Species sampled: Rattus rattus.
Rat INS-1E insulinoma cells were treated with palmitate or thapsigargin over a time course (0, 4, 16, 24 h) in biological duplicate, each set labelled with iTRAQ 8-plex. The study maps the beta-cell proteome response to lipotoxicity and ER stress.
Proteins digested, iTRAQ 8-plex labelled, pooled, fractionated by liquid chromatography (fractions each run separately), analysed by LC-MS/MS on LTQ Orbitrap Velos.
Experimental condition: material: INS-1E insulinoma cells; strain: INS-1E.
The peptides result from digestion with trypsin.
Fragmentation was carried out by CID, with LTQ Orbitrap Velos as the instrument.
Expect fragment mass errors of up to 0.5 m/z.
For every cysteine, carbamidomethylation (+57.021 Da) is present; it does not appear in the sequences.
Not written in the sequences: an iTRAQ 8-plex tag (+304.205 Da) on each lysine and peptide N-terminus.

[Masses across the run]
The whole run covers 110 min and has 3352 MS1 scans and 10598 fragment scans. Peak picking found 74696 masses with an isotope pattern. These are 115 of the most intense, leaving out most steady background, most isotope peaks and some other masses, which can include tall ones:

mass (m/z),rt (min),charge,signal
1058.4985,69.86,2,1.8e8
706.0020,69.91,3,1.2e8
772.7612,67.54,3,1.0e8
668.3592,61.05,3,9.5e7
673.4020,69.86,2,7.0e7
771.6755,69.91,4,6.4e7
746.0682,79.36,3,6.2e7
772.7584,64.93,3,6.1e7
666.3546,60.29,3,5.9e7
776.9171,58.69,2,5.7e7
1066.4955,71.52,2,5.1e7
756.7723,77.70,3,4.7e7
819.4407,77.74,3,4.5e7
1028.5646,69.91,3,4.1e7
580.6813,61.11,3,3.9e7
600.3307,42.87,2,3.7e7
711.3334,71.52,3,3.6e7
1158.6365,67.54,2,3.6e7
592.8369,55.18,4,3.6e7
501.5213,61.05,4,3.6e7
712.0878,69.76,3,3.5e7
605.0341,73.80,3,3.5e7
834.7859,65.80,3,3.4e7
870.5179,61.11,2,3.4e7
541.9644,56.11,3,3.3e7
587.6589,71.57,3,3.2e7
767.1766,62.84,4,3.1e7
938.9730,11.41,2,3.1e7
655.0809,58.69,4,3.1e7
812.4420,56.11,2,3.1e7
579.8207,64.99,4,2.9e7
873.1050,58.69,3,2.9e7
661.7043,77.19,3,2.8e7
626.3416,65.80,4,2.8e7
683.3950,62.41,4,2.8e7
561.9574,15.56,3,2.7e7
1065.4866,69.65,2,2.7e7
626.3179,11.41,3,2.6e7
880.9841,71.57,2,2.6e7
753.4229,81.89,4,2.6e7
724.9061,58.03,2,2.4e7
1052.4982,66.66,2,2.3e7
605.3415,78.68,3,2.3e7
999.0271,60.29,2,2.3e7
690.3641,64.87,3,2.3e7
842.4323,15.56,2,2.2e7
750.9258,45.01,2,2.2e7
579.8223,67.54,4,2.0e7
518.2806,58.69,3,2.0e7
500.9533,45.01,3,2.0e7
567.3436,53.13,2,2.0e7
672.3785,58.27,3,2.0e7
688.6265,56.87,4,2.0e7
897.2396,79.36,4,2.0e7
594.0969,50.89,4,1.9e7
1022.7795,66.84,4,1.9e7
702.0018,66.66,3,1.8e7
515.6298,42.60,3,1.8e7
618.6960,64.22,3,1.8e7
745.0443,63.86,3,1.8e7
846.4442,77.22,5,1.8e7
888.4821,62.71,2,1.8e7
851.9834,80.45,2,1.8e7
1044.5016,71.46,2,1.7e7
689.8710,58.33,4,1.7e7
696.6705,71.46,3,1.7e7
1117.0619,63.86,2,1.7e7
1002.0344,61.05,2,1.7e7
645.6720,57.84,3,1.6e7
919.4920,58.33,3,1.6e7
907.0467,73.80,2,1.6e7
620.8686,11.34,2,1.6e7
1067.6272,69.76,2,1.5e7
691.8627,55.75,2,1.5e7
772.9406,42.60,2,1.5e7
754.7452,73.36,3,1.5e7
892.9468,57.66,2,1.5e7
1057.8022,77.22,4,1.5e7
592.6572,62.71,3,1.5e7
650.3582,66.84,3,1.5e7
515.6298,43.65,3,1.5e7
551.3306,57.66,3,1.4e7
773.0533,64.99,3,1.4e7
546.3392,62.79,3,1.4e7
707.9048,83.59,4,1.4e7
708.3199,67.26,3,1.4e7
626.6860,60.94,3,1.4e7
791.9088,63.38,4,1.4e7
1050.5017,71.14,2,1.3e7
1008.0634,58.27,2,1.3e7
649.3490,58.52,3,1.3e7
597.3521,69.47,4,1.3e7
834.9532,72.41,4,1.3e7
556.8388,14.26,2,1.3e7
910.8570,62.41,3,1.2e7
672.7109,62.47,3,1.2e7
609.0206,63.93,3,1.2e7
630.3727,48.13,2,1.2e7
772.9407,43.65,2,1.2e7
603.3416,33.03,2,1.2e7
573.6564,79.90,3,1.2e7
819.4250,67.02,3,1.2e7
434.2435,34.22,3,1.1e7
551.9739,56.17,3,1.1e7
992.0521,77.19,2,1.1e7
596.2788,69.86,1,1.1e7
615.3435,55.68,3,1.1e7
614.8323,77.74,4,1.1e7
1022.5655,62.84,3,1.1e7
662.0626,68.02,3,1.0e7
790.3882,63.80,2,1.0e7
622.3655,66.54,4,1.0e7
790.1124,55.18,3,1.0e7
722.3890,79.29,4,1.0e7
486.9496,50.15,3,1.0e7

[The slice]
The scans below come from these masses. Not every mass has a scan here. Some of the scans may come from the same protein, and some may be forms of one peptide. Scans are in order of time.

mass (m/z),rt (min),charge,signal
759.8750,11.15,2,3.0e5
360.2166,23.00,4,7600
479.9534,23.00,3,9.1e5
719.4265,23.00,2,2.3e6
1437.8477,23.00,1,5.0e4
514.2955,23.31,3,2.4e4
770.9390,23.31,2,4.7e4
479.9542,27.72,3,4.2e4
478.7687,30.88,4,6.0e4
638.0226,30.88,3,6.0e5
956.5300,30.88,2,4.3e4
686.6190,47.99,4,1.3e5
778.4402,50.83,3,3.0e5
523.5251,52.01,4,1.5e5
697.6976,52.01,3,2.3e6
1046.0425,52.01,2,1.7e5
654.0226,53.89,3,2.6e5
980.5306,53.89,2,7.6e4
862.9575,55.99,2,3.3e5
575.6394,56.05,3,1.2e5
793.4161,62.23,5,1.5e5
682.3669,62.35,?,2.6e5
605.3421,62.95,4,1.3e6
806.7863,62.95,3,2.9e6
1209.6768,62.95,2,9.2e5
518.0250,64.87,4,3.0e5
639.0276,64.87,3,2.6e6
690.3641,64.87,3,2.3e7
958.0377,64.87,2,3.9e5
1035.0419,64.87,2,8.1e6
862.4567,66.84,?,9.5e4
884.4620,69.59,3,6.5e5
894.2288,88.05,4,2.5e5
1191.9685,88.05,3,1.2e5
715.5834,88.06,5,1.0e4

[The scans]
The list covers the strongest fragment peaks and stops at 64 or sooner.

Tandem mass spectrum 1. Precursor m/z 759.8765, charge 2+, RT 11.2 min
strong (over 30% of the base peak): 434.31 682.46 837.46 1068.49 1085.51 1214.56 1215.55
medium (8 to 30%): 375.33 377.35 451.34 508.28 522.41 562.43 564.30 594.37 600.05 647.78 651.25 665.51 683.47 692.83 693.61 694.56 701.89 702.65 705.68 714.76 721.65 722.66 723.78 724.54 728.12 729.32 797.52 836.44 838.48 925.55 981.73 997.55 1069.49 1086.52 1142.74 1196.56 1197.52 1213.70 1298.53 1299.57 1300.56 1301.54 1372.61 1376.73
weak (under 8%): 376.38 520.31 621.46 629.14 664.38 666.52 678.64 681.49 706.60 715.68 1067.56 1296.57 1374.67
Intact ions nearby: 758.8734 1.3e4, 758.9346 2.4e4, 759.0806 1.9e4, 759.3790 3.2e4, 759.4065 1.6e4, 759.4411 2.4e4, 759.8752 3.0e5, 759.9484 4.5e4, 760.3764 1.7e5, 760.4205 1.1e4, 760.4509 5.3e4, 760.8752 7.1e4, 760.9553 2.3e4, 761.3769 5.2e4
Peak annotations: 451.34 (y1), 522.41 (y2), 682.46 (y3), 797.52 (y4), 925.55 (y6), 1085.51 (y7), 434.31 (b1), 594.37 (b2), 651.25 (b3), 837.46 (b5), 997.55 (b6), 1068.49 (b7), 664.38 (y3-H2O), 1067.56 (y7-H2O), 683.47 (y3 13C), 838.48 (b5 13C), 1069.49 (b7 13C), 1086.52 (y7 13C)
Top candidate: ECGADCAK (99%)

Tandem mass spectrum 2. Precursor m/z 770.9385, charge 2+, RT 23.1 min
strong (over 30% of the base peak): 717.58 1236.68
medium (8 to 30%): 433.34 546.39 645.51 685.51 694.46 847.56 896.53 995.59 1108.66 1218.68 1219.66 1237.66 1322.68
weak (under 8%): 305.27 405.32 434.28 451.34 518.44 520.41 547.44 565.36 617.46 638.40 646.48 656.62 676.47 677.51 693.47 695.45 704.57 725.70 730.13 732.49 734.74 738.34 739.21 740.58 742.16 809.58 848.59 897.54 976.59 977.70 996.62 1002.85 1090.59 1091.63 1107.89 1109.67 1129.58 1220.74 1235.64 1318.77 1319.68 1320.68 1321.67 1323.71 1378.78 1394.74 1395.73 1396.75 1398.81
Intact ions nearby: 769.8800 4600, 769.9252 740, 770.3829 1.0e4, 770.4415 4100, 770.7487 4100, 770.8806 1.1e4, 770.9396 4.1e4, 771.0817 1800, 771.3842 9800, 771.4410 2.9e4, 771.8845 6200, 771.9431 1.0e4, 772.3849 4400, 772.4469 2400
Peak annotations: 451.34 (y1), 565.36 (y2), 694.46 (y3), 809.58 (y4), 896.53 (y5), 995.59 (y6), 1108.66 (y7), 433.34 (b1), 546.39 (b2), 645.51 (b3), 732.49 (b4), 847.56 (b5), 976.59 (b6), 1090.59 (b7), 676.47 (y3-H2O), 518.44 (a2), 617.46 (a3), 646.48 (b3 13C), 695.45 (y3 13C), 848.59 (b5 13C), 897.54 (y5 13C), 977.70 (b6 13C), 996.62 (y6 13C), 1109.67 (y7 13C)
Top candidate: QLVSDENK (99%)

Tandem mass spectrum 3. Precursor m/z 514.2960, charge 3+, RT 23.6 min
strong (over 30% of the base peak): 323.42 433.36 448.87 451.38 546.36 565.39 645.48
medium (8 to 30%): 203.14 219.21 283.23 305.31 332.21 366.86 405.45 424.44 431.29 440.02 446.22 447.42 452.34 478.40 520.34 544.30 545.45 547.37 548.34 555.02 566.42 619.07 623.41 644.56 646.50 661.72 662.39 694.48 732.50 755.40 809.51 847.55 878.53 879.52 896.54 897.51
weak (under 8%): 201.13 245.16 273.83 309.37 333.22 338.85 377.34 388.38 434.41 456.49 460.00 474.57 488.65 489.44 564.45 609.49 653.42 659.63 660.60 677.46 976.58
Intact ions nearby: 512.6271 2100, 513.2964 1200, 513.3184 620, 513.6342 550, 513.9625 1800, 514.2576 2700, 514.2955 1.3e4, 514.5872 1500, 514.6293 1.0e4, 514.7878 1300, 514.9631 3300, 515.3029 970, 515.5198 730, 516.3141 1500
The same neutral mass as scan 2, at another charge. Recurring here: that scan's b4, b5, b6, y1, y2, y3, y4 and y5.
Peak annotations: 451.38 (y1), 565.39 (y2), 283.23 (y2²⁺), 694.48 (y3), 809.51 (y4), 405.45 (y4²⁺), 896.54 (y5), 448.87 (y5²⁺), 555.02 (y7²⁺), 433.36 (b1), 546.36 (b2), 645.48 (b3), 323.42 (b3²⁺), 732.50 (b4), 366.86 (b4²⁺), 847.55 (b5), 424.44 (b5²⁺), 976.58 (b6), 677.46 (y3-NH3), 878.53 (y5-H2O), 879.52 (y5-NH3), 452.34 (y1 13C), 566.42 (y2 13C), 646.50 (b3 13C), 897.51 (y5 13C)
Top candidate: QLVSDENK (99%)

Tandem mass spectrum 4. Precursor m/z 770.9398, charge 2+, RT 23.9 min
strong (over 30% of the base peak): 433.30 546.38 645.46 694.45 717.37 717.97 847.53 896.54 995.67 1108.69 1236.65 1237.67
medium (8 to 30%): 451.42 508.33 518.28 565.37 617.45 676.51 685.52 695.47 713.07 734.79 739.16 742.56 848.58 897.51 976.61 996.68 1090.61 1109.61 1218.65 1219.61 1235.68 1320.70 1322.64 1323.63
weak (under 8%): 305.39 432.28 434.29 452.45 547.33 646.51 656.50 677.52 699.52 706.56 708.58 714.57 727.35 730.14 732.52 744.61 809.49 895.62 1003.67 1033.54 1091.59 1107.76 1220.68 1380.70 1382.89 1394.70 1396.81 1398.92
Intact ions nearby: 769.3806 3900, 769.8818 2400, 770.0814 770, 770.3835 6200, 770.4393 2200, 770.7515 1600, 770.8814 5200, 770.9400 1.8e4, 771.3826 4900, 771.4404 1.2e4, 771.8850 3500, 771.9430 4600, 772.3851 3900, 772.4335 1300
The same neutral mass as scan 3, in a different charge state and at about the same time. The peaks in common include that scan's b4, b5, b6, y1, y2, y3, y4 and y5.
Peak annotations: 451.42 (y1), 565.37 (y2), 694.45 (y3), 809.49 (y4), 896.54 (y5), 995.67 (y6), 1108.69 (y7), 433.30 (b1), 546.38 (b2), 645.46 (b3), 732.52 (b4), 847.53 (b5), 976.61 (b6), 1090.61 (b7), 676.51 (y3-H2O), 714.57 (b4-H2O), 518.28 (a2), 617.45 (a3), 452.45 (y1 13C), 646.51 (b3 13C), 677.52 (y3-H2O 13C), 695.47 (y3 13C), 848.58 (b5 13C), 897.51 (y5 13C), 996.68 (y6 13C), 1109.61 (y7 13C)
Top candidate: QLVSDENK (99%)

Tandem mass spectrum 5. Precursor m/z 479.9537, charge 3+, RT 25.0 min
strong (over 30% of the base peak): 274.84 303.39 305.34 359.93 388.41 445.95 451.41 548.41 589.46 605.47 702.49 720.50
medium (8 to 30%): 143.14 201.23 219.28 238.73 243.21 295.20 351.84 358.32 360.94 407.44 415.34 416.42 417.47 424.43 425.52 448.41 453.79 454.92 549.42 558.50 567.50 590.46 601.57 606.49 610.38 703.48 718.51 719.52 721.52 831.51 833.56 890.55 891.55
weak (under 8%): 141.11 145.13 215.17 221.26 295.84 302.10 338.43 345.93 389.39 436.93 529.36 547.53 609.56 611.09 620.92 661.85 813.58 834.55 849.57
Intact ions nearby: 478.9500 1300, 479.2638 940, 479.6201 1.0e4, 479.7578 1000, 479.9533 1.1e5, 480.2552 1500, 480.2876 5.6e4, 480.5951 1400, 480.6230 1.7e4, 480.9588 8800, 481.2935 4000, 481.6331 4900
Peak annotations: 451.41 (y1), 548.41 (y2), 274.84 (y2²⁺), 720.50 (y4), 849.57 (y5), 425.52 (y5²⁺), 589.46 (b3), 718.51 (b4), 359.93 (b4²⁺), 890.55 (b6), 445.95 (b6²⁺), 831.51 (y5-H2O), 416.42 (y5-H2O²⁺), 436.93 (b6-H2O²⁺), 448.41 (a2), 549.42 (y2 13C), 590.46 (b3 13C), 719.52 (b4 13C), 721.52 (y4 13C), 891.55 (b6 13C)
Top candidate: NGLEATPK (95%)

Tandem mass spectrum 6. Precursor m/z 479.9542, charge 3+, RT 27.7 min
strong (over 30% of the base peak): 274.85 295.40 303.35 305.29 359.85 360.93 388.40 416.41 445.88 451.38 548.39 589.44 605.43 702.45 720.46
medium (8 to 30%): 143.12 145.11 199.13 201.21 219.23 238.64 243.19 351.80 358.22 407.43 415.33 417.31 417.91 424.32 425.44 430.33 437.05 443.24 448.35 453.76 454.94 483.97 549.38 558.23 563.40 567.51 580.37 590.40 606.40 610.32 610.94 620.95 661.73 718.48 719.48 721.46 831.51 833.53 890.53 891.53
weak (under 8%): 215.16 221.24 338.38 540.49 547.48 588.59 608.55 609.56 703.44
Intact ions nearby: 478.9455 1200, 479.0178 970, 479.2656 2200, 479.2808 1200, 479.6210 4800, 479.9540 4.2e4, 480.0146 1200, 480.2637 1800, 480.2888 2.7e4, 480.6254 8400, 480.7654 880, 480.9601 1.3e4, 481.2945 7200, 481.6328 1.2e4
Same precursor as scan 5, but 3 min later. The peaks in common include that scan's b4²⁺, b6, b6²⁺, y1, y2, y2²⁺, y4 and y5²⁺.
Peak annotations: 451.38 (y1), 548.39 (y2), 274.85 (y2²⁺), 720.46 (y4), 425.44 (y5²⁺), 589.44 (b3), 295.40 (b3²⁺), 718.48 (b4), 359.85 (b4²⁺), 890.53 (b6), 445.88 (b6²⁺), 448.35 (a2), 549.38 (y2 13C), 590.40 (b3 13C), 719.48 (b4 13C), 721.46 (y4 13C), 891.53 (b6 13C)
Top candidate: NGLEATPK (95%)

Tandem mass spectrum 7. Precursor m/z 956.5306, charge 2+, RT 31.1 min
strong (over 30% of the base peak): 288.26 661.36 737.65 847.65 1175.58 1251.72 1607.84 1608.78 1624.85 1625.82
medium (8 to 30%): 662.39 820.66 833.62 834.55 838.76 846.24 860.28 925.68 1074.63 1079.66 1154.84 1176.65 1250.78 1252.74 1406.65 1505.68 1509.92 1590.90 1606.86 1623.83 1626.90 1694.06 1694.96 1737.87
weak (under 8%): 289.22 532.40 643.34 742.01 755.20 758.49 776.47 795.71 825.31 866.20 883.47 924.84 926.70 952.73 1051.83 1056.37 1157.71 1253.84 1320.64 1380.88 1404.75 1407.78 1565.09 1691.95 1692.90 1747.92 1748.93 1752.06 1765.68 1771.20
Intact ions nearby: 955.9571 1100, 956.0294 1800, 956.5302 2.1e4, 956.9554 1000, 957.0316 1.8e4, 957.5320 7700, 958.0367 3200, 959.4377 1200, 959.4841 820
Peak annotations: 288.26 (y2), 532.40 (y4), 661.36 (y5), 776.47 (y6), 833.62 (y7), 1074.63 (y9), 1175.58 (y10), 737.65 (b1), 838.76 (b2), 1079.66 (b4), 1251.72 (b6), 1380.88 (b7), 1509.92 (b8), 1624.85 (b9), 1737.87 (b10), 643.34 (y5-H2O), 758.49 (y6-H2O), 1157.71 (y10-H2O), 820.66 (b2-H2O), 1606.86 (b9-H2O), 1607.84 (b9-NH3), 1051.83 (a4), 662.39 (y5 13C), 834.55 (y7 13C), 1176.65 (y10 13C), 1252.74 (b6 13C), 1608.78 (b9-NH3 13C), 1625.82 (b9 13C)
Top candidate: KTIQGDEEDLR (99%)

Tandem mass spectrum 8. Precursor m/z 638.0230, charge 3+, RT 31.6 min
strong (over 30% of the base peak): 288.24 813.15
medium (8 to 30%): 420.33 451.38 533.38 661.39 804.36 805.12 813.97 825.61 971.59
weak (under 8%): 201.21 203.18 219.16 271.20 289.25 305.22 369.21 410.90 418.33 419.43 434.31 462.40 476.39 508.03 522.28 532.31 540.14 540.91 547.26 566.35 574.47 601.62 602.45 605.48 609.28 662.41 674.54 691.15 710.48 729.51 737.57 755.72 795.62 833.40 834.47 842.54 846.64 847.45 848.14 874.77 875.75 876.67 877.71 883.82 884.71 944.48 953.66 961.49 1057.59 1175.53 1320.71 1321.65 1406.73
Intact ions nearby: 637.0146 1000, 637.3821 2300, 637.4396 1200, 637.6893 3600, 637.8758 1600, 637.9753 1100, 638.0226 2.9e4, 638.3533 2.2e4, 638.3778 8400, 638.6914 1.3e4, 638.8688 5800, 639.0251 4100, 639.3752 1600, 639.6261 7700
Same neutral mass as scan 7, at another charge and at about the same time. Shared peaks include scan 7's b1, y2, y4, y5, y7 and y10.
Peak annotations: 288.24 (y2), 532.31 (y4), 661.39 (y5), 833.40 (y7), 961.49 (y8), 1175.53 (y10), 737.57 (b1), 476.39 (b3²⁺), 691.15 (b7²⁺), 755.72 (b8²⁺), 813.15 (b9²⁺), 271.20 (y2-NH3), 804.36 (b9-H2O²⁺ or b9-NH3²⁺), 662.41 (y5 13C), 834.47 (y7 13C)
Top candidate: KTIQGDEEDLR (99%)

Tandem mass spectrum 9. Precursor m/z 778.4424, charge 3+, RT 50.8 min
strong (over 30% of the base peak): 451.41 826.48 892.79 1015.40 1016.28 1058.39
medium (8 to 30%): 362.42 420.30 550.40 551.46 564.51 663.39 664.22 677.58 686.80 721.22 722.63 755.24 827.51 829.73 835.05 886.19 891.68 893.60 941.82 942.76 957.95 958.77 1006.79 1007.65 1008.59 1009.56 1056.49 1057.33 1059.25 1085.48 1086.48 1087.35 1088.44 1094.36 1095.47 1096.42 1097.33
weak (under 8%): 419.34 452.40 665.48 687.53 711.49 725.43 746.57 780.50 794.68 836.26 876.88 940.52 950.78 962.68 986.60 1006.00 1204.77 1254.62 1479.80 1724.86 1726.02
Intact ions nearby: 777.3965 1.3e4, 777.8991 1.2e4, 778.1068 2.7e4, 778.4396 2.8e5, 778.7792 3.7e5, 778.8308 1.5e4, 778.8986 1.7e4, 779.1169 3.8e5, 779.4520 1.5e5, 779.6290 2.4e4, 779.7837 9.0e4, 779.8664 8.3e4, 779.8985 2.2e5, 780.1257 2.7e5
Peak annotations: 451.41 (y1), 550.40 (y2), 665.48 (y3), 794.68 (y4), 957.95 (y11²⁺), 986.60 (y12²⁺), 362.42 (b1), 419.34 (b2), 1008.59 (b7), 835.05 (b10²⁺), 892.79 (b11²⁺), 746.57 (b5-H2O), 663.39 (b4 or y6²⁺), 721.22 (y7²⁺ or b8²⁺), 452.40 (y1 13C), 551.46 (y2 13C), 1009.56 (b7 13C)
Top candidate: GGPFTEDKVEDVK (99%)

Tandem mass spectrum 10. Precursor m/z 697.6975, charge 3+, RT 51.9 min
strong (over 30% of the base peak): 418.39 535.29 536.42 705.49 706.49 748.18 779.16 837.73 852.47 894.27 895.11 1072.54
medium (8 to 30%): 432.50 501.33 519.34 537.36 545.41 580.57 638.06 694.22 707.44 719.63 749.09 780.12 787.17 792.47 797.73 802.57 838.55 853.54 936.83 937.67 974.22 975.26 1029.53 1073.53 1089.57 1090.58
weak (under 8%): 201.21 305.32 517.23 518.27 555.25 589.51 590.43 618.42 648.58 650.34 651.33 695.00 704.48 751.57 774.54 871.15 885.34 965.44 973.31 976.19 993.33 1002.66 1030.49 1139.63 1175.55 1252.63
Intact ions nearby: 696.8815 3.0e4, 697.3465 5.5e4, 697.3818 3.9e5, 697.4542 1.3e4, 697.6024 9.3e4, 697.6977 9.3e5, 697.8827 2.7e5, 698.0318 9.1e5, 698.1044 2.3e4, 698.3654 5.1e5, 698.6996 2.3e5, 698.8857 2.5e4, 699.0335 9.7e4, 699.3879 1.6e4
Peak annotations: 535.29 (y4), 432.50 (y7²⁺), 1089.57 (y9), 545.41 (y9²⁺), 694.22 (y12²⁺), 751.57 (y13²⁺), 787.17 (y14²⁺), 837.73 (y15²⁺), 418.39 (b1), 519.34 (b2), 590.43 (b3), 705.49 (b4), 792.47 (b5), 1002.66 (b7), 779.16 (b12²⁺), 517.23 (y4-H2O), 774.54 (b5-H2O), 501.33 (b2-H2O or y13³⁺), 536.42 (y4 13C), 706.49 (b4 13C), 1090.58 (y9 13C)
Top candidate: LTADSPIPERGDLSCR (99%)

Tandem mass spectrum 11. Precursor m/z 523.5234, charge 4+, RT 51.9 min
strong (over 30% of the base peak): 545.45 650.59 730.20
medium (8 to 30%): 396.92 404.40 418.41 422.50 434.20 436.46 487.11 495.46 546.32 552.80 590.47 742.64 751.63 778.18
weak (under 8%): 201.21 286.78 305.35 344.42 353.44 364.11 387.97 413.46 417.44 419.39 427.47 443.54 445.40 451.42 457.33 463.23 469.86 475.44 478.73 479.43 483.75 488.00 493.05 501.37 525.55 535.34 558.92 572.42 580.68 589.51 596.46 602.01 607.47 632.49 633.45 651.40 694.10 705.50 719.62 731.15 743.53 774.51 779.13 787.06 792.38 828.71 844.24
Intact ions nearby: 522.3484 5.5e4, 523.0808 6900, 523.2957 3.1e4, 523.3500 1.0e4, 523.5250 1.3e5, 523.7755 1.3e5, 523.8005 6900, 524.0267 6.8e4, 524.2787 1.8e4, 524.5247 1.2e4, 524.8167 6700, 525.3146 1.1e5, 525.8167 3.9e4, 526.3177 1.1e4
The same neutral mass as scan 10, at another charge and at about the same time. The peaks in common include scan 10's b1, b3, b4, b5, y4, y9²⁺ and y13²⁺.
Peak annotations: 422.50 (y3), 535.34 (y4), 545.45 (y9²⁺), 434.20 (y11³⁺), 751.63 (y13²⁺), 418.41 (b1), 590.47 (b3), 705.50 (b4), 792.38 (b5), 396.92 (b5²⁺), 404.40 (y3-H2O), 742.64 (y13-H2O²⁺), 778.18 (y14-H2O²⁺), 650.59 (y11²⁺ or y5), 419.39 (b1 13C)
Top candidate: LTADSPIPERGDLSCR (99%)

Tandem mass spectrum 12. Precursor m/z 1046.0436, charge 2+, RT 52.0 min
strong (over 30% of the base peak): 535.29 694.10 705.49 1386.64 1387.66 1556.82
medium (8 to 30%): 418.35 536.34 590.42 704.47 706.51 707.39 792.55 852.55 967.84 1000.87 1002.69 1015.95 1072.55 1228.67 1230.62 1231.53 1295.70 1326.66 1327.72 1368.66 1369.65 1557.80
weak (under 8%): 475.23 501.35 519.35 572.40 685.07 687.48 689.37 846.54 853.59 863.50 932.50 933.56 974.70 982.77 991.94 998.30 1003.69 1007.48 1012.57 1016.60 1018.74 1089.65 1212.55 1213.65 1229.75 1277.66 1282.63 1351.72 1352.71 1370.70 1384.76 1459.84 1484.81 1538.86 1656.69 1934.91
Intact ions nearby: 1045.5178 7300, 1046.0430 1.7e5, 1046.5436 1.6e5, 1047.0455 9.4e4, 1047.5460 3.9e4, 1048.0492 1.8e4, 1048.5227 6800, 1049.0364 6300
Same neutral mass as scan 10, at another charge and at about the same time. Recurring here: scan 10's b2, b3, b4, b5, b7, y4, y9 and y12²⁺.
Peak annotations: 535.29 (y4), 707.39 (y6), 863.50 (y7), 1089.65 (y9), 1386.64 (y12), 694.10 (y12²⁺), 418.35 (b1), 519.35 (b2), 590.42 (b3), 705.49 (b4), 792.55 (b5), 1002.69 (b7), 1228.67 (b9), 1384.76 (b10), 1556.82 (b12), 689.37 (y6-H2O), 846.54 (y7-NH3), 1072.55 (y9-NH3), 1282.63 (y11-NH3), 1368.66 (y12-H2O), 1484.81 (y13-NH3), 501.35 (b2-H2O), 572.40 (b3-H2O), 687.48 (b4-H2O), 1538.86 (b12-H2O), 974.70 (a7), 536.34 (y4 13C), 706.51 (b4 13C), 1003.69 (b7 13C), 1229.75 (b9 13C), 1387.66 (y12 13C), 1557.80 (b12 13C)
Top candidate: LTADSPIPERGDLSCR (99%)

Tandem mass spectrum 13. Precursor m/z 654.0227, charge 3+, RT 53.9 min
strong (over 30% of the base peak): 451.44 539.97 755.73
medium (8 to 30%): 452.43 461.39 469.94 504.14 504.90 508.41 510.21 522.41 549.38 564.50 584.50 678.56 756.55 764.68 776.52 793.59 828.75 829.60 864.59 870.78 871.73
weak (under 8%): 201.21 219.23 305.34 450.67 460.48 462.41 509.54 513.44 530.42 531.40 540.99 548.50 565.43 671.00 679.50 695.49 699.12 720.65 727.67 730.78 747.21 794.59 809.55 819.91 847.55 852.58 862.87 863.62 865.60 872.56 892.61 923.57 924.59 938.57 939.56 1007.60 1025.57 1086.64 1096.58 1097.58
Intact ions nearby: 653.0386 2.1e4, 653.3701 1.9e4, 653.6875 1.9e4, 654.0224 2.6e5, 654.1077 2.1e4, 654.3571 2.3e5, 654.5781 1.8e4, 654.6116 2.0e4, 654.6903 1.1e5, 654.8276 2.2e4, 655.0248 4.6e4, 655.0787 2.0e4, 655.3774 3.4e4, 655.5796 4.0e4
Peak annotations: 451.44 (y1), 564.50 (y2), 678.56 (y3), 793.59 (y4), 864.59 (y5), 461.39 (b2), 548.50 (b3), 695.49 (b4), 809.55 (b5), 938.57 (b6), 469.94 (b6²⁺), 1025.57 (b7), 513.44 (b7²⁺), 1096.58 (b8), 584.50 (b9²⁺), 755.73 (b12²⁺), 776.52 (y4-NH3), 847.55 (y5-NH3), 530.42 (b3-H2O), 1007.60 (b7-H2O), 539.97 (b8-H2O²⁺), 452.43 (y1 13C), 462.41 (b2 13C), 565.43 (y2 13C), 679.50 (y3 13C), 794.59 (y4 13C), 865.60 (y5 13C), 939.56 (b6 13C), 1097.58 (b8 13C)
Top candidate: GVSFNESAADNLK (99%)

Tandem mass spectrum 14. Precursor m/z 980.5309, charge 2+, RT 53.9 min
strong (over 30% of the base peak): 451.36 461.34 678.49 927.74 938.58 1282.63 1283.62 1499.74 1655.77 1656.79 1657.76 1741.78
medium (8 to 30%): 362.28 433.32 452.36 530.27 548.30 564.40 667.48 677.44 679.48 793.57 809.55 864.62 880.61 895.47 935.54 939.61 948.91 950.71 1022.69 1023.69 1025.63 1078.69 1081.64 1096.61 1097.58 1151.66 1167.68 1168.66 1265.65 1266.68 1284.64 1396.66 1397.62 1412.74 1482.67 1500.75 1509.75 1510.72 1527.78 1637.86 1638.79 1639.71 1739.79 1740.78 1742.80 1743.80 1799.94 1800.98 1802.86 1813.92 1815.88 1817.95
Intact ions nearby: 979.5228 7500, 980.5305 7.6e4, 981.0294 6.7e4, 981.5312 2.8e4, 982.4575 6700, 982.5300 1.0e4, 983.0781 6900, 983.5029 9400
Same neutral mass as scan 13, in a different charge state and at about the same time. The peaks in common include that scan's b6, b7, b8, y1, y2, y3, y4 and y5.
Peak annotations: 451.36 (y1), 564.40 (y2), 678.49 (y3), 793.57 (y4), 864.62 (y5), 935.54 (y6), 1022.69 (y7), 1151.66 (y8), 1412.74 (y10), 1499.74 (y11), 362.28 (b1), 461.34 (b2), 548.30 (b3), 809.55 (b5), 938.58 (b6), 1025.63 (b7), 1096.61 (b8), 1167.68 (b9), 1282.63 (b10), 1396.66 (b11), 1509.75 (b12), 530.27 (b3-H2O), 677.44 (b4-H2O), 1078.69 (b8-H2O), 667.48 (a4), 433.32 (a2 or y1-H2O), 1265.65 (y9 or b10-NH3), 452.36 (y1 13C), 679.48 (y3 13C), 939.61 (b6 13C), 1023.69 (y7 13C), 1097.58 (b8 13C), 1168.66 (b9 13C), 1283.62 (b10 13C), 1397.62 (b11 13C), 1500.75 (y11 13C), 1510.72 (b12 13C)
Top candidate: GVSFNESAADNLK (99%)

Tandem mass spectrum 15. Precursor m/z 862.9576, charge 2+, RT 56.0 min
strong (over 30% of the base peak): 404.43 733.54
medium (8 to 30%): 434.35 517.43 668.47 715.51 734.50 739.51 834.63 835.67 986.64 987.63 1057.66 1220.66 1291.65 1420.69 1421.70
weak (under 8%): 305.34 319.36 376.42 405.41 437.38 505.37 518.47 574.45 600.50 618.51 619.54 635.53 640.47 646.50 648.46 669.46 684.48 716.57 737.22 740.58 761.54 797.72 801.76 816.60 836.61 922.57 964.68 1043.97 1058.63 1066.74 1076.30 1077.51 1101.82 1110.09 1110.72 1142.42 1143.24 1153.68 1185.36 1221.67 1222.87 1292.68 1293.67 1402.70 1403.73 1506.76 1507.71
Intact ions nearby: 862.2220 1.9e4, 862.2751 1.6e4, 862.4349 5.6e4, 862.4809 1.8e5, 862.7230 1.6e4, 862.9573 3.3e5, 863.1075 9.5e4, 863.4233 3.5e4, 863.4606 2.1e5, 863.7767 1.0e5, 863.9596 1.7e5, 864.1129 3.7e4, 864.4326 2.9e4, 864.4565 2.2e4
Peak annotations: 319.36 (y3), 648.46 (y6), 761.54 (y7), 986.64 (y9), 1057.66 (y10), 1220.66 (y11), 1291.65 (y12), 646.50 (y12²⁺), 434.35 (b1), 505.37 (b2), 668.47 (b3), 739.51 (b4), 964.68 (b6), 640.47 (a3), 669.46 (b3 13C), 740.58 (b4 13C), 987.63 (y9 13C), 1058.63 (y10 13C), 1221.67 (y11 13C), 1292.68 (y12 13C)
Top candidate: EAYAPQISLEGSR (99%)

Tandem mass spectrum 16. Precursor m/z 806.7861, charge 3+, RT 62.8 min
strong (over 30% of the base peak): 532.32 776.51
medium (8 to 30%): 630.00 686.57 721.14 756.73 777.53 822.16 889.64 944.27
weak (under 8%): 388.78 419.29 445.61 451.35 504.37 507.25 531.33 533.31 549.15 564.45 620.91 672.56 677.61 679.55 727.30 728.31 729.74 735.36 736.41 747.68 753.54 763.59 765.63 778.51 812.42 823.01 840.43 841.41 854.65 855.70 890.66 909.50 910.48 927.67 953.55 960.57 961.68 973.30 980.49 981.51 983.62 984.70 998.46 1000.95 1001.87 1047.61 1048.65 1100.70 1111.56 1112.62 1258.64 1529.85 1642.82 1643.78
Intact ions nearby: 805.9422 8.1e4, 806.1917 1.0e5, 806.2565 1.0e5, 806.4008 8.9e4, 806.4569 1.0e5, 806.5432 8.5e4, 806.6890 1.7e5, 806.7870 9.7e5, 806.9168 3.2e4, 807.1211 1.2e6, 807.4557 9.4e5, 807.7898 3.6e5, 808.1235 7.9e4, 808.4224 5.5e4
Peak annotations: 451.35 (y1), 564.45 (y2), 776.51 (y4), 388.78 (y4²⁺), 889.64 (y5), 960.57 (y6), 1047.61 (y7), 944.27 (y14²⁺), 419.29 (b1), 532.32 (b2), 983.62 (b6), 1111.56 (b7), 1258.64 (b8), 630.00 (b8²⁺), 686.57 (b9²⁺), 1529.85 (b11), 765.63 (b11²⁺), 1642.82 (b12), 822.16 (b12²⁺), 984.70 (b15²⁺), 721.14 (b10-H2O²⁺), 756.73 (b11-H2O²⁺), 504.37 (a2), 533.31 (b2 13C), 777.53 (y4 13C), 890.66 (y5 13C), 961.68 (y6 13C), 1048.65 (y7 13C), 1112.62 (b7 13C), 1643.78 (b12 13C)
Top candidate: NLPPQEQM(+15.99)ISALPDIK (99%)

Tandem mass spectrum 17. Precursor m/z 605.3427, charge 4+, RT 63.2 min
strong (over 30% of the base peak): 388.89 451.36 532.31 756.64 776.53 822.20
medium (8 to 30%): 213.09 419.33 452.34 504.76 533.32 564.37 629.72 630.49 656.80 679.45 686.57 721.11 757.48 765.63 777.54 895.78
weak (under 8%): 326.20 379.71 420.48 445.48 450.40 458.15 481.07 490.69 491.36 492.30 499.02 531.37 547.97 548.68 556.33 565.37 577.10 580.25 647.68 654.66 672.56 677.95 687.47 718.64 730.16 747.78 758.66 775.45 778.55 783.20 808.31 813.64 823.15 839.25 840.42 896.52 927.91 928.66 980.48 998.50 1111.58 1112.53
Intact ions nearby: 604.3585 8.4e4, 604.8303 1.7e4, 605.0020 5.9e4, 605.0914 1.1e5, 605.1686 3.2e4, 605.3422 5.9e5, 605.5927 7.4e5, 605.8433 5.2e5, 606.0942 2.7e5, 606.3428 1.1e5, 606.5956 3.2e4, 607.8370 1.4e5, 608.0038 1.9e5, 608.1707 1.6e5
The same neutral mass as scan 16, at another charge and at about the same time. The peaks in common include scan 16's b8²⁺, b9²⁺, b11²⁺, b12²⁺, y1, y2, y4 and y4²⁺.
Peak annotations: 451.36 (y1), 564.37 (y2), 679.45 (y3), 776.53 (y4), 388.89 (y4²⁺), 718.64 (y10²⁺), 783.20 (y11²⁺), 895.78 (y13²⁺), 419.33 (b1), 532.31 (b2), 1111.58 (b7), 629.72 (b8²⁺), 686.57 (b9²⁺), 765.63 (b11²⁺), 822.20 (b12²⁺), 721.11 (b10-H2O²⁺), 756.64 (b11-H2O²⁺), 420.48 (b1 13C), 452.34 (y1 13C), 533.32 (b2 13C), 565.37 (y2 13C), 777.54 (y4 13C), 1112.53 (b7 13C)
Top candidate: NLPPQEQM(+15.99)ISALPDIK (99%)

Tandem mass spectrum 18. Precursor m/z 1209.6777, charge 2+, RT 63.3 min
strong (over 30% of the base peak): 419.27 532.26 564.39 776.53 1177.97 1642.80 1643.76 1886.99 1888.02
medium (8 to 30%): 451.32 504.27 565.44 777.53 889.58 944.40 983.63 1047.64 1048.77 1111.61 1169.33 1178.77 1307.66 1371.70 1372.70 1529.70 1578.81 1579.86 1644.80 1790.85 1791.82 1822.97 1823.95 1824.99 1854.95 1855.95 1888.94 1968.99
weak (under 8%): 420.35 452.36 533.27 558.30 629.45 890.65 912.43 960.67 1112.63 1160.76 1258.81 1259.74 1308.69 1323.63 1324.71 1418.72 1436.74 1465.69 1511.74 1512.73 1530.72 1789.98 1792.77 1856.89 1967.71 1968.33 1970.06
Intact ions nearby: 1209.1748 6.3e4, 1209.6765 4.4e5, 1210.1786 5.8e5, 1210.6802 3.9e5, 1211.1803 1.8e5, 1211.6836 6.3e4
Same neutral mass as scan 17, in a different charge state and at about the same time. Recurring here: scan 17's b1, b2, b7, y1, y2 and y4.
Peak annotations: 451.32 (y1), 564.39 (y2), 776.53 (y4), 889.58 (y5), 960.67 (y6), 1047.64 (y7), 1160.76 (y8), 1307.66 (y9), 1789.98 (y13), 1886.99 (y14), 944.40 (y14²⁺), 419.27 (b1), 532.26 (b2), 629.45 (b3), 983.63 (b6), 1111.61 (b7), 1258.81 (b8), 1371.70 (b9), 1529.70 (b11), 1642.80 (b12), 1854.95 (b14), 1418.72 (y10-NH3), 1511.74 (b11-H2O), 1512.73 (b11-NH3), 504.27 (a2), 420.35 (b1 13C), 452.36 (y1 13C), 533.27 (b2 13C), 565.44 (y2 13C), 777.53 (y4 13C), 890.65 (y5 13C), 1048.77 (y7 13C), 1112.63 (b7 13C), 1308.69 (y9 13C), 1372.70 (b9 13C), 1530.72 (b11 13C), 1643.76 (b12 13C), 1855.95 (b14 13C), 1888.02 (y14 13C)
Top candidate: NLPPQEQM(+15.99)ISALPDIK (99%)

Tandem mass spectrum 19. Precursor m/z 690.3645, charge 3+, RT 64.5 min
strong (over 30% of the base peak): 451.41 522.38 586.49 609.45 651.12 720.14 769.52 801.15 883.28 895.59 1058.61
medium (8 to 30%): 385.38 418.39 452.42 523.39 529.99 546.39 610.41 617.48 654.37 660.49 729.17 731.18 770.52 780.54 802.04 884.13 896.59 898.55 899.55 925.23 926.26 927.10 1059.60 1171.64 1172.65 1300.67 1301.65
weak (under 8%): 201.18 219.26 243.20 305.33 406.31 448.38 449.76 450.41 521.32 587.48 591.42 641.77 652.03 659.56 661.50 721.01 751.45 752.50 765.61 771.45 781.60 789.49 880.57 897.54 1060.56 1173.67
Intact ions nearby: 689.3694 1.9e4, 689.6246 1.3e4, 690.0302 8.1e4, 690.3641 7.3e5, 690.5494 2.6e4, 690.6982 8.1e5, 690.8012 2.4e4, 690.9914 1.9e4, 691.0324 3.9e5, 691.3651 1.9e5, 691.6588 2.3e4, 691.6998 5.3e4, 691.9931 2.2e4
Peak annotations: 451.41 (y1), 522.38 (y2), 609.45 (y3), 305.33 (y3²⁺), 769.52 (y4), 385.38 (y4²⁺), 898.55 (y5), 449.76 (y5²⁺), 418.39 (b1), 546.39 (b2), 617.48 (b3), 780.54 (b4), 895.59 (b5), 1058.61 (b6), 529.99 (b6²⁺), 1171.64 (b7), 586.49 (b7²⁺), 1300.67 (b8), 651.12 (b8²⁺), 731.18 (b9²⁺), 591.42 (y3-H2O), 751.45 (y4-H2O), 880.57 (y5-H2O), 765.61 (b10-H2O²⁺), 801.15 (b11-H2O²⁺), 452.42 (y1 13C), 523.39 (y2 13C), 610.41 (y3 13C), 770.52 (y4 13C), 781.60 (b4 13C), 896.59 (b5 13C), 899.55 (y5 13C), 1059.60 (b6 13C), 1172.65 (b7 13C), 1301.65 (b8 13C)
Top candidate: IQAYDYLECSAK (99%)

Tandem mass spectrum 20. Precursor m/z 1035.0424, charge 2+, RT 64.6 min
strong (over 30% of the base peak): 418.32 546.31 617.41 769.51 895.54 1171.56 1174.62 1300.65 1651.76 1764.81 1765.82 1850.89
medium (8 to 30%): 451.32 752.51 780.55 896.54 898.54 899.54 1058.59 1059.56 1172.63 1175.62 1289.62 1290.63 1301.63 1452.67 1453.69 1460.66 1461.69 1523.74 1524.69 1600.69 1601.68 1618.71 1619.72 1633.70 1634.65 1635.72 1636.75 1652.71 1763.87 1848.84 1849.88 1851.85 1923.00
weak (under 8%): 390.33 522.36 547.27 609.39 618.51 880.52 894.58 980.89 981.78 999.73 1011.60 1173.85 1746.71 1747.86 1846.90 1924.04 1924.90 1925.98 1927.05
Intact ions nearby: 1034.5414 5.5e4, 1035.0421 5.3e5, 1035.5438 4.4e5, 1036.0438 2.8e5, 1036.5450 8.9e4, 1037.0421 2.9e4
Same neutral mass as scan 19, at another charge and at about the same time. The peaks in common include scan 19's b6, b7, b8, y1, y2, y3, y4 and y5.
Peak annotations: 451.32 (y1), 522.36 (y2), 609.39 (y3), 769.51 (y4), 898.54 (y5), 1011.60 (y6), 1174.62 (y7), 1289.62 (y8), 1452.67 (y9), 1523.74 (y10), 1651.76 (y11), 418.32 (b1), 546.31 (b2), 617.41 (b3), 780.55 (b4), 895.54 (b5), 1058.59 (b6), 1171.56 (b7), 1300.65 (b8), 1460.66 (b9), 1618.71 (b11), 880.52 (y5-H2O), 1633.70 (y11-H2O), 1600.69 (b11-H2O), 390.33 (a1), 752.51 (a4), 547.27 (b2 13C), 618.51 (b3 13C), 896.54 (b5 13C), 899.54 (y5 13C), 1059.56 (b6 13C), 1172.63 (b7 13C), 1175.62 (y7 13C), 1290.63 (y8 13C), 1301.63 (b8 13C), 1453.69 (y9 13C), 1461.69 (b9 13C), 1524.69 (y10 13C), 1601.68 (b11-H2O 13C), 1619.72 (b11 13C), 1652.71 (y11 13C)
Top candidate: IQAYDYLECSAK (99%)

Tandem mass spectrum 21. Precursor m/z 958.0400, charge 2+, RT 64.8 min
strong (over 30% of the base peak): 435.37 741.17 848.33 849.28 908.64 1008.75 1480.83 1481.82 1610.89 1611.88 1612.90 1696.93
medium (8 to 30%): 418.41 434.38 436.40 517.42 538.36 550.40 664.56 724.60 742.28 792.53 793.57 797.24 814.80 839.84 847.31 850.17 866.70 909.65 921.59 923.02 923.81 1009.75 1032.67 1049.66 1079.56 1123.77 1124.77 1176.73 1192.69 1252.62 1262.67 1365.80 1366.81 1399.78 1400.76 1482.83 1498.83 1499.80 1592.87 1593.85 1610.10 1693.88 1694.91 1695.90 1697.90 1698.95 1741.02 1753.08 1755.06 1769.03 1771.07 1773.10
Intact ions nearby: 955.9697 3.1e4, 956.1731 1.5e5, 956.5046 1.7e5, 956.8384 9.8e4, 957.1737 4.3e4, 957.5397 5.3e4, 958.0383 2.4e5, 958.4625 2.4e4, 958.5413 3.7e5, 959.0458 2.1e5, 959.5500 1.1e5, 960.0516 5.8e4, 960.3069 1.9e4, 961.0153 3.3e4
Peak annotations: 435.37 (y3), 550.40 (y4), 792.53 (y6), 921.59 (y7), 1049.66 (y8), 1481.82 (y9), 434.38 (b1), 866.70 (b2), 1123.77 (b4), 1365.80 (b6), 1480.83 (b7), 741.17 (b7²⁺), 1741.02 (b9), 418.41 (y3-NH3), 436.40 (y3 13C), 1124.77 (b4 13C), 1366.81 (b6 13C), 1482.83 (y9 13C)
Top candidate: EKQELEDFLR (99%)

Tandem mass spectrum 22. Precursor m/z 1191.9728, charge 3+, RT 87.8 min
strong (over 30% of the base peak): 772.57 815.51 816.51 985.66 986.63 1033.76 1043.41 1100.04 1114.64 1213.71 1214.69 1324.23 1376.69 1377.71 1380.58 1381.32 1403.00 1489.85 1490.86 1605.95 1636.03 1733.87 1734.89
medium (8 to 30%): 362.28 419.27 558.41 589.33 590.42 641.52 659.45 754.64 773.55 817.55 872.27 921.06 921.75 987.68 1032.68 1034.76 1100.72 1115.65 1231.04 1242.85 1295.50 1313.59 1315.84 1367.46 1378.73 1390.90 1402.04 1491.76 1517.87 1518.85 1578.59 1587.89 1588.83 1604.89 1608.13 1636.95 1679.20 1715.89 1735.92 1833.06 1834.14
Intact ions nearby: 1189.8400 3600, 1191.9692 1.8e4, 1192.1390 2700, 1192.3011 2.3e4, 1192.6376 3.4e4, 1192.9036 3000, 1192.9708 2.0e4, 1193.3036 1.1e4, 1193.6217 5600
Peak annotations: 419.27 (y3), 589.33 (y5), 815.51 (y7), 1114.64 (y10), 1213.71 (y11), 1376.69 (y12), 1489.85 (y13), 1733.87 (y15), 1833.06 (y16), 1402.04 (y24²⁺), 362.28 (b1), 558.41 (b3), 659.45 (b4), 772.57 (b5), 1032.68 (b7), 1242.85 (b9), 1517.87 (b11), 921.06 (b14²⁺), 1043.41 (b16²⁺), 1100.04 (b17²⁺), 1231.04 (b19²⁺), 1295.50 (b20²⁺), 1380.58 (b22²⁺), 1578.59 (b26²⁺), 1715.89 (y15-H2O), 641.52 (b4-H2O), 1587.89 (b12-NH3 or y14-NH3), 1604.89 (y14 or b12), 590.42 (y5 13C), 773.55 (b5 13C), 816.51 (y7 13C), 1115.65 (y10 13C), 1377.71 (y12 13C), 1490.86 (y13 13C), 1518.85 (b11 13C)
Top candidate: GPVTIPYPLFQSHVEDLYVEGLPEGIPFR (99%)

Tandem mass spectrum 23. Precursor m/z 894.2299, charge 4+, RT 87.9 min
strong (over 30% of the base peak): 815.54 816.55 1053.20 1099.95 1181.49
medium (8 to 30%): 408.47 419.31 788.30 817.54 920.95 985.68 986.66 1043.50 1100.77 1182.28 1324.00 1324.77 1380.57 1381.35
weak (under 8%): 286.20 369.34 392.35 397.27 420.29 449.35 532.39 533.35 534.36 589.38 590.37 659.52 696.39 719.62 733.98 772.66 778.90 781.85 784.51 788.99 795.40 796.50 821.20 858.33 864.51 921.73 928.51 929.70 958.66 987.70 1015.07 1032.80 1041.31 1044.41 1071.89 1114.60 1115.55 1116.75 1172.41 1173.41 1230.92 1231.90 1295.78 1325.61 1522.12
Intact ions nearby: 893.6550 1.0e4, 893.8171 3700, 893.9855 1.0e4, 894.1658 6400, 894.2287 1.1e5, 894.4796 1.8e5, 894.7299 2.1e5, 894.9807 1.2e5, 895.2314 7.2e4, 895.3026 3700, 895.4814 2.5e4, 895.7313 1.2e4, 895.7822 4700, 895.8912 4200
Same neutral mass as scan 22, in a different charge state and at about the same time. Shared peaks include that scan's b16²⁺, b17²⁺, b19²⁺, b22²⁺, y3, y5, y7 and y10.
Peak annotations: 419.31 (y3), 532.39 (y4), 589.38 (y5), 815.54 (y7), 408.47 (y7²⁺), 928.51 (y8), 1114.60 (y10), 659.52 (b4), 772.66 (b5), 920.95 (b14²⁺), 1043.50 (b16²⁺), 1099.95 (b17²⁺), 1181.49 (b18²⁺), 1230.92 (b19²⁺), 1324.00 (b21²⁺), 1380.57 (b22²⁺), 1172.41 (b18-H2O²⁺), 420.29 (y3 13C), 590.37 (y5 13C), 816.55 (y7 13C)
Top candidate: GPVTIPYPLFQSHVEDLYVEGLPEGIPFR (99%)

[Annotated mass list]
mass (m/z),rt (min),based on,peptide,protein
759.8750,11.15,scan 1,ECGADCAK,Nans
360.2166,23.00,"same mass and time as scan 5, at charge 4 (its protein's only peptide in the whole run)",NGLEATPK,Arhgap40 (rests on one peptide)
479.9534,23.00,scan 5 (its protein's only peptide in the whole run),NGLEATPK,Arhgap40 (rests on one peptide)
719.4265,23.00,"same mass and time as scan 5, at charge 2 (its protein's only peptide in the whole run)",NGLEATPK,Arhgap40 (rests on one peptide)
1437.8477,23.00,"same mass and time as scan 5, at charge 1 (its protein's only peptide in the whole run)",NGLEATPK,Arhgap40 (rests on one peptide)
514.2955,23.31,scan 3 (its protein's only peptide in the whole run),QLVSDENK,Mrpl3 (rests on one peptide)
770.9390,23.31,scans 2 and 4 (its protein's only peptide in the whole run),QLVSDENK,Mrpl3 (rests on one peptide)
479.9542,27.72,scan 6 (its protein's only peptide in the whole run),NGLEATPK,Arhgap40 (rests on one peptide)
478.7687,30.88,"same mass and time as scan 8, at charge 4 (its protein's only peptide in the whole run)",KTIQGDEEDLR,Napa (rests on one peptide)
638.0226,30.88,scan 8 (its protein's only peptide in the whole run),KTIQGDEEDLR,Napa (rests on one peptide)
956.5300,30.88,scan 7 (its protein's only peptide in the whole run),KTIQGDEEDLR,Napa (rests on one peptide)
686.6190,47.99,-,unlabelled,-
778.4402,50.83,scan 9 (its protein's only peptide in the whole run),GGPFTEDKVEDVK,Slc15a4 (rests on one peptide)
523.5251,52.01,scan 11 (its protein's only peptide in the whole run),LTADSPIPERGDLSCR,Ext2 (rests on one peptide)
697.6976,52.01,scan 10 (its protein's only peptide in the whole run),LTADSPIPERGDLSCR,Ext2 (rests on one peptide)
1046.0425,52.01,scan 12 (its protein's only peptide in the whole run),LTADSPIPERGDLSCR,Ext2 (rests on one peptide)
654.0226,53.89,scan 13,GVSFNESAADNLK,Garre1
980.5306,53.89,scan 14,GVSFNESAADNLK,Garre1
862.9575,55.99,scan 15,EAYAPQISLEGSR,Garre1
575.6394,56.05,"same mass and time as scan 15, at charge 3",EAYAPQISLEGSR,Garre1
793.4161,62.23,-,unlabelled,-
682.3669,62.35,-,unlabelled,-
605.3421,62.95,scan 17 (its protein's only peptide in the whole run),NLPPQEQM(+15.99)ISALPDIK,Ppm1g (rests on one peptide)
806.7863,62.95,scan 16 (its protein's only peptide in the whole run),NLPPQEQM(+15.99)ISALPDIK,Ppm1g (rests on one peptide)
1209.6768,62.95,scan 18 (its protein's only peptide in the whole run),NLPPQEQM(+15.99)ISALPDIK,Ppm1g (rests on one peptide)
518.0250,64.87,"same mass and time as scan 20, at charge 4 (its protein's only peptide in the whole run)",IQAYDYLECSAK,Rhob (rests on one peptide)
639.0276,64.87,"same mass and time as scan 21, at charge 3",EKQELEDFLR,Rabep1
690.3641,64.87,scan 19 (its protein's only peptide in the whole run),IQAYDYLECSAK,Rhob (rests on one peptide)
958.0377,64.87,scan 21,EKQELEDFLR,Rabep1
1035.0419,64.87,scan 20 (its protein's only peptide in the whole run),IQAYDYLECSAK,Rhob (rests on one peptide)
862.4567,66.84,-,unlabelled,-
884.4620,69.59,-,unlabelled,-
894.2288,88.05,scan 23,GPVTIPYPLFQSHVEDLYVEGLPEGIPFR,Gtf2i
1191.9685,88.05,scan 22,GPVTIPYPLFQSHVEDLYVEGLPEGIPFR,Gtf2i
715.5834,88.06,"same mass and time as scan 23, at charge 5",GPVTIPYPLFQSHVEDLYVEGLPEGIPFR,Gtf2i

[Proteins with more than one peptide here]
- Scans 13, 14 and 15: 2 peptides of Granule associated Rac and RHOG effector 1 (Garre1, A0ABK0M298, Rattus norvegicus). These scans cover residues 350-362 and 430-442 of its 1075 residues.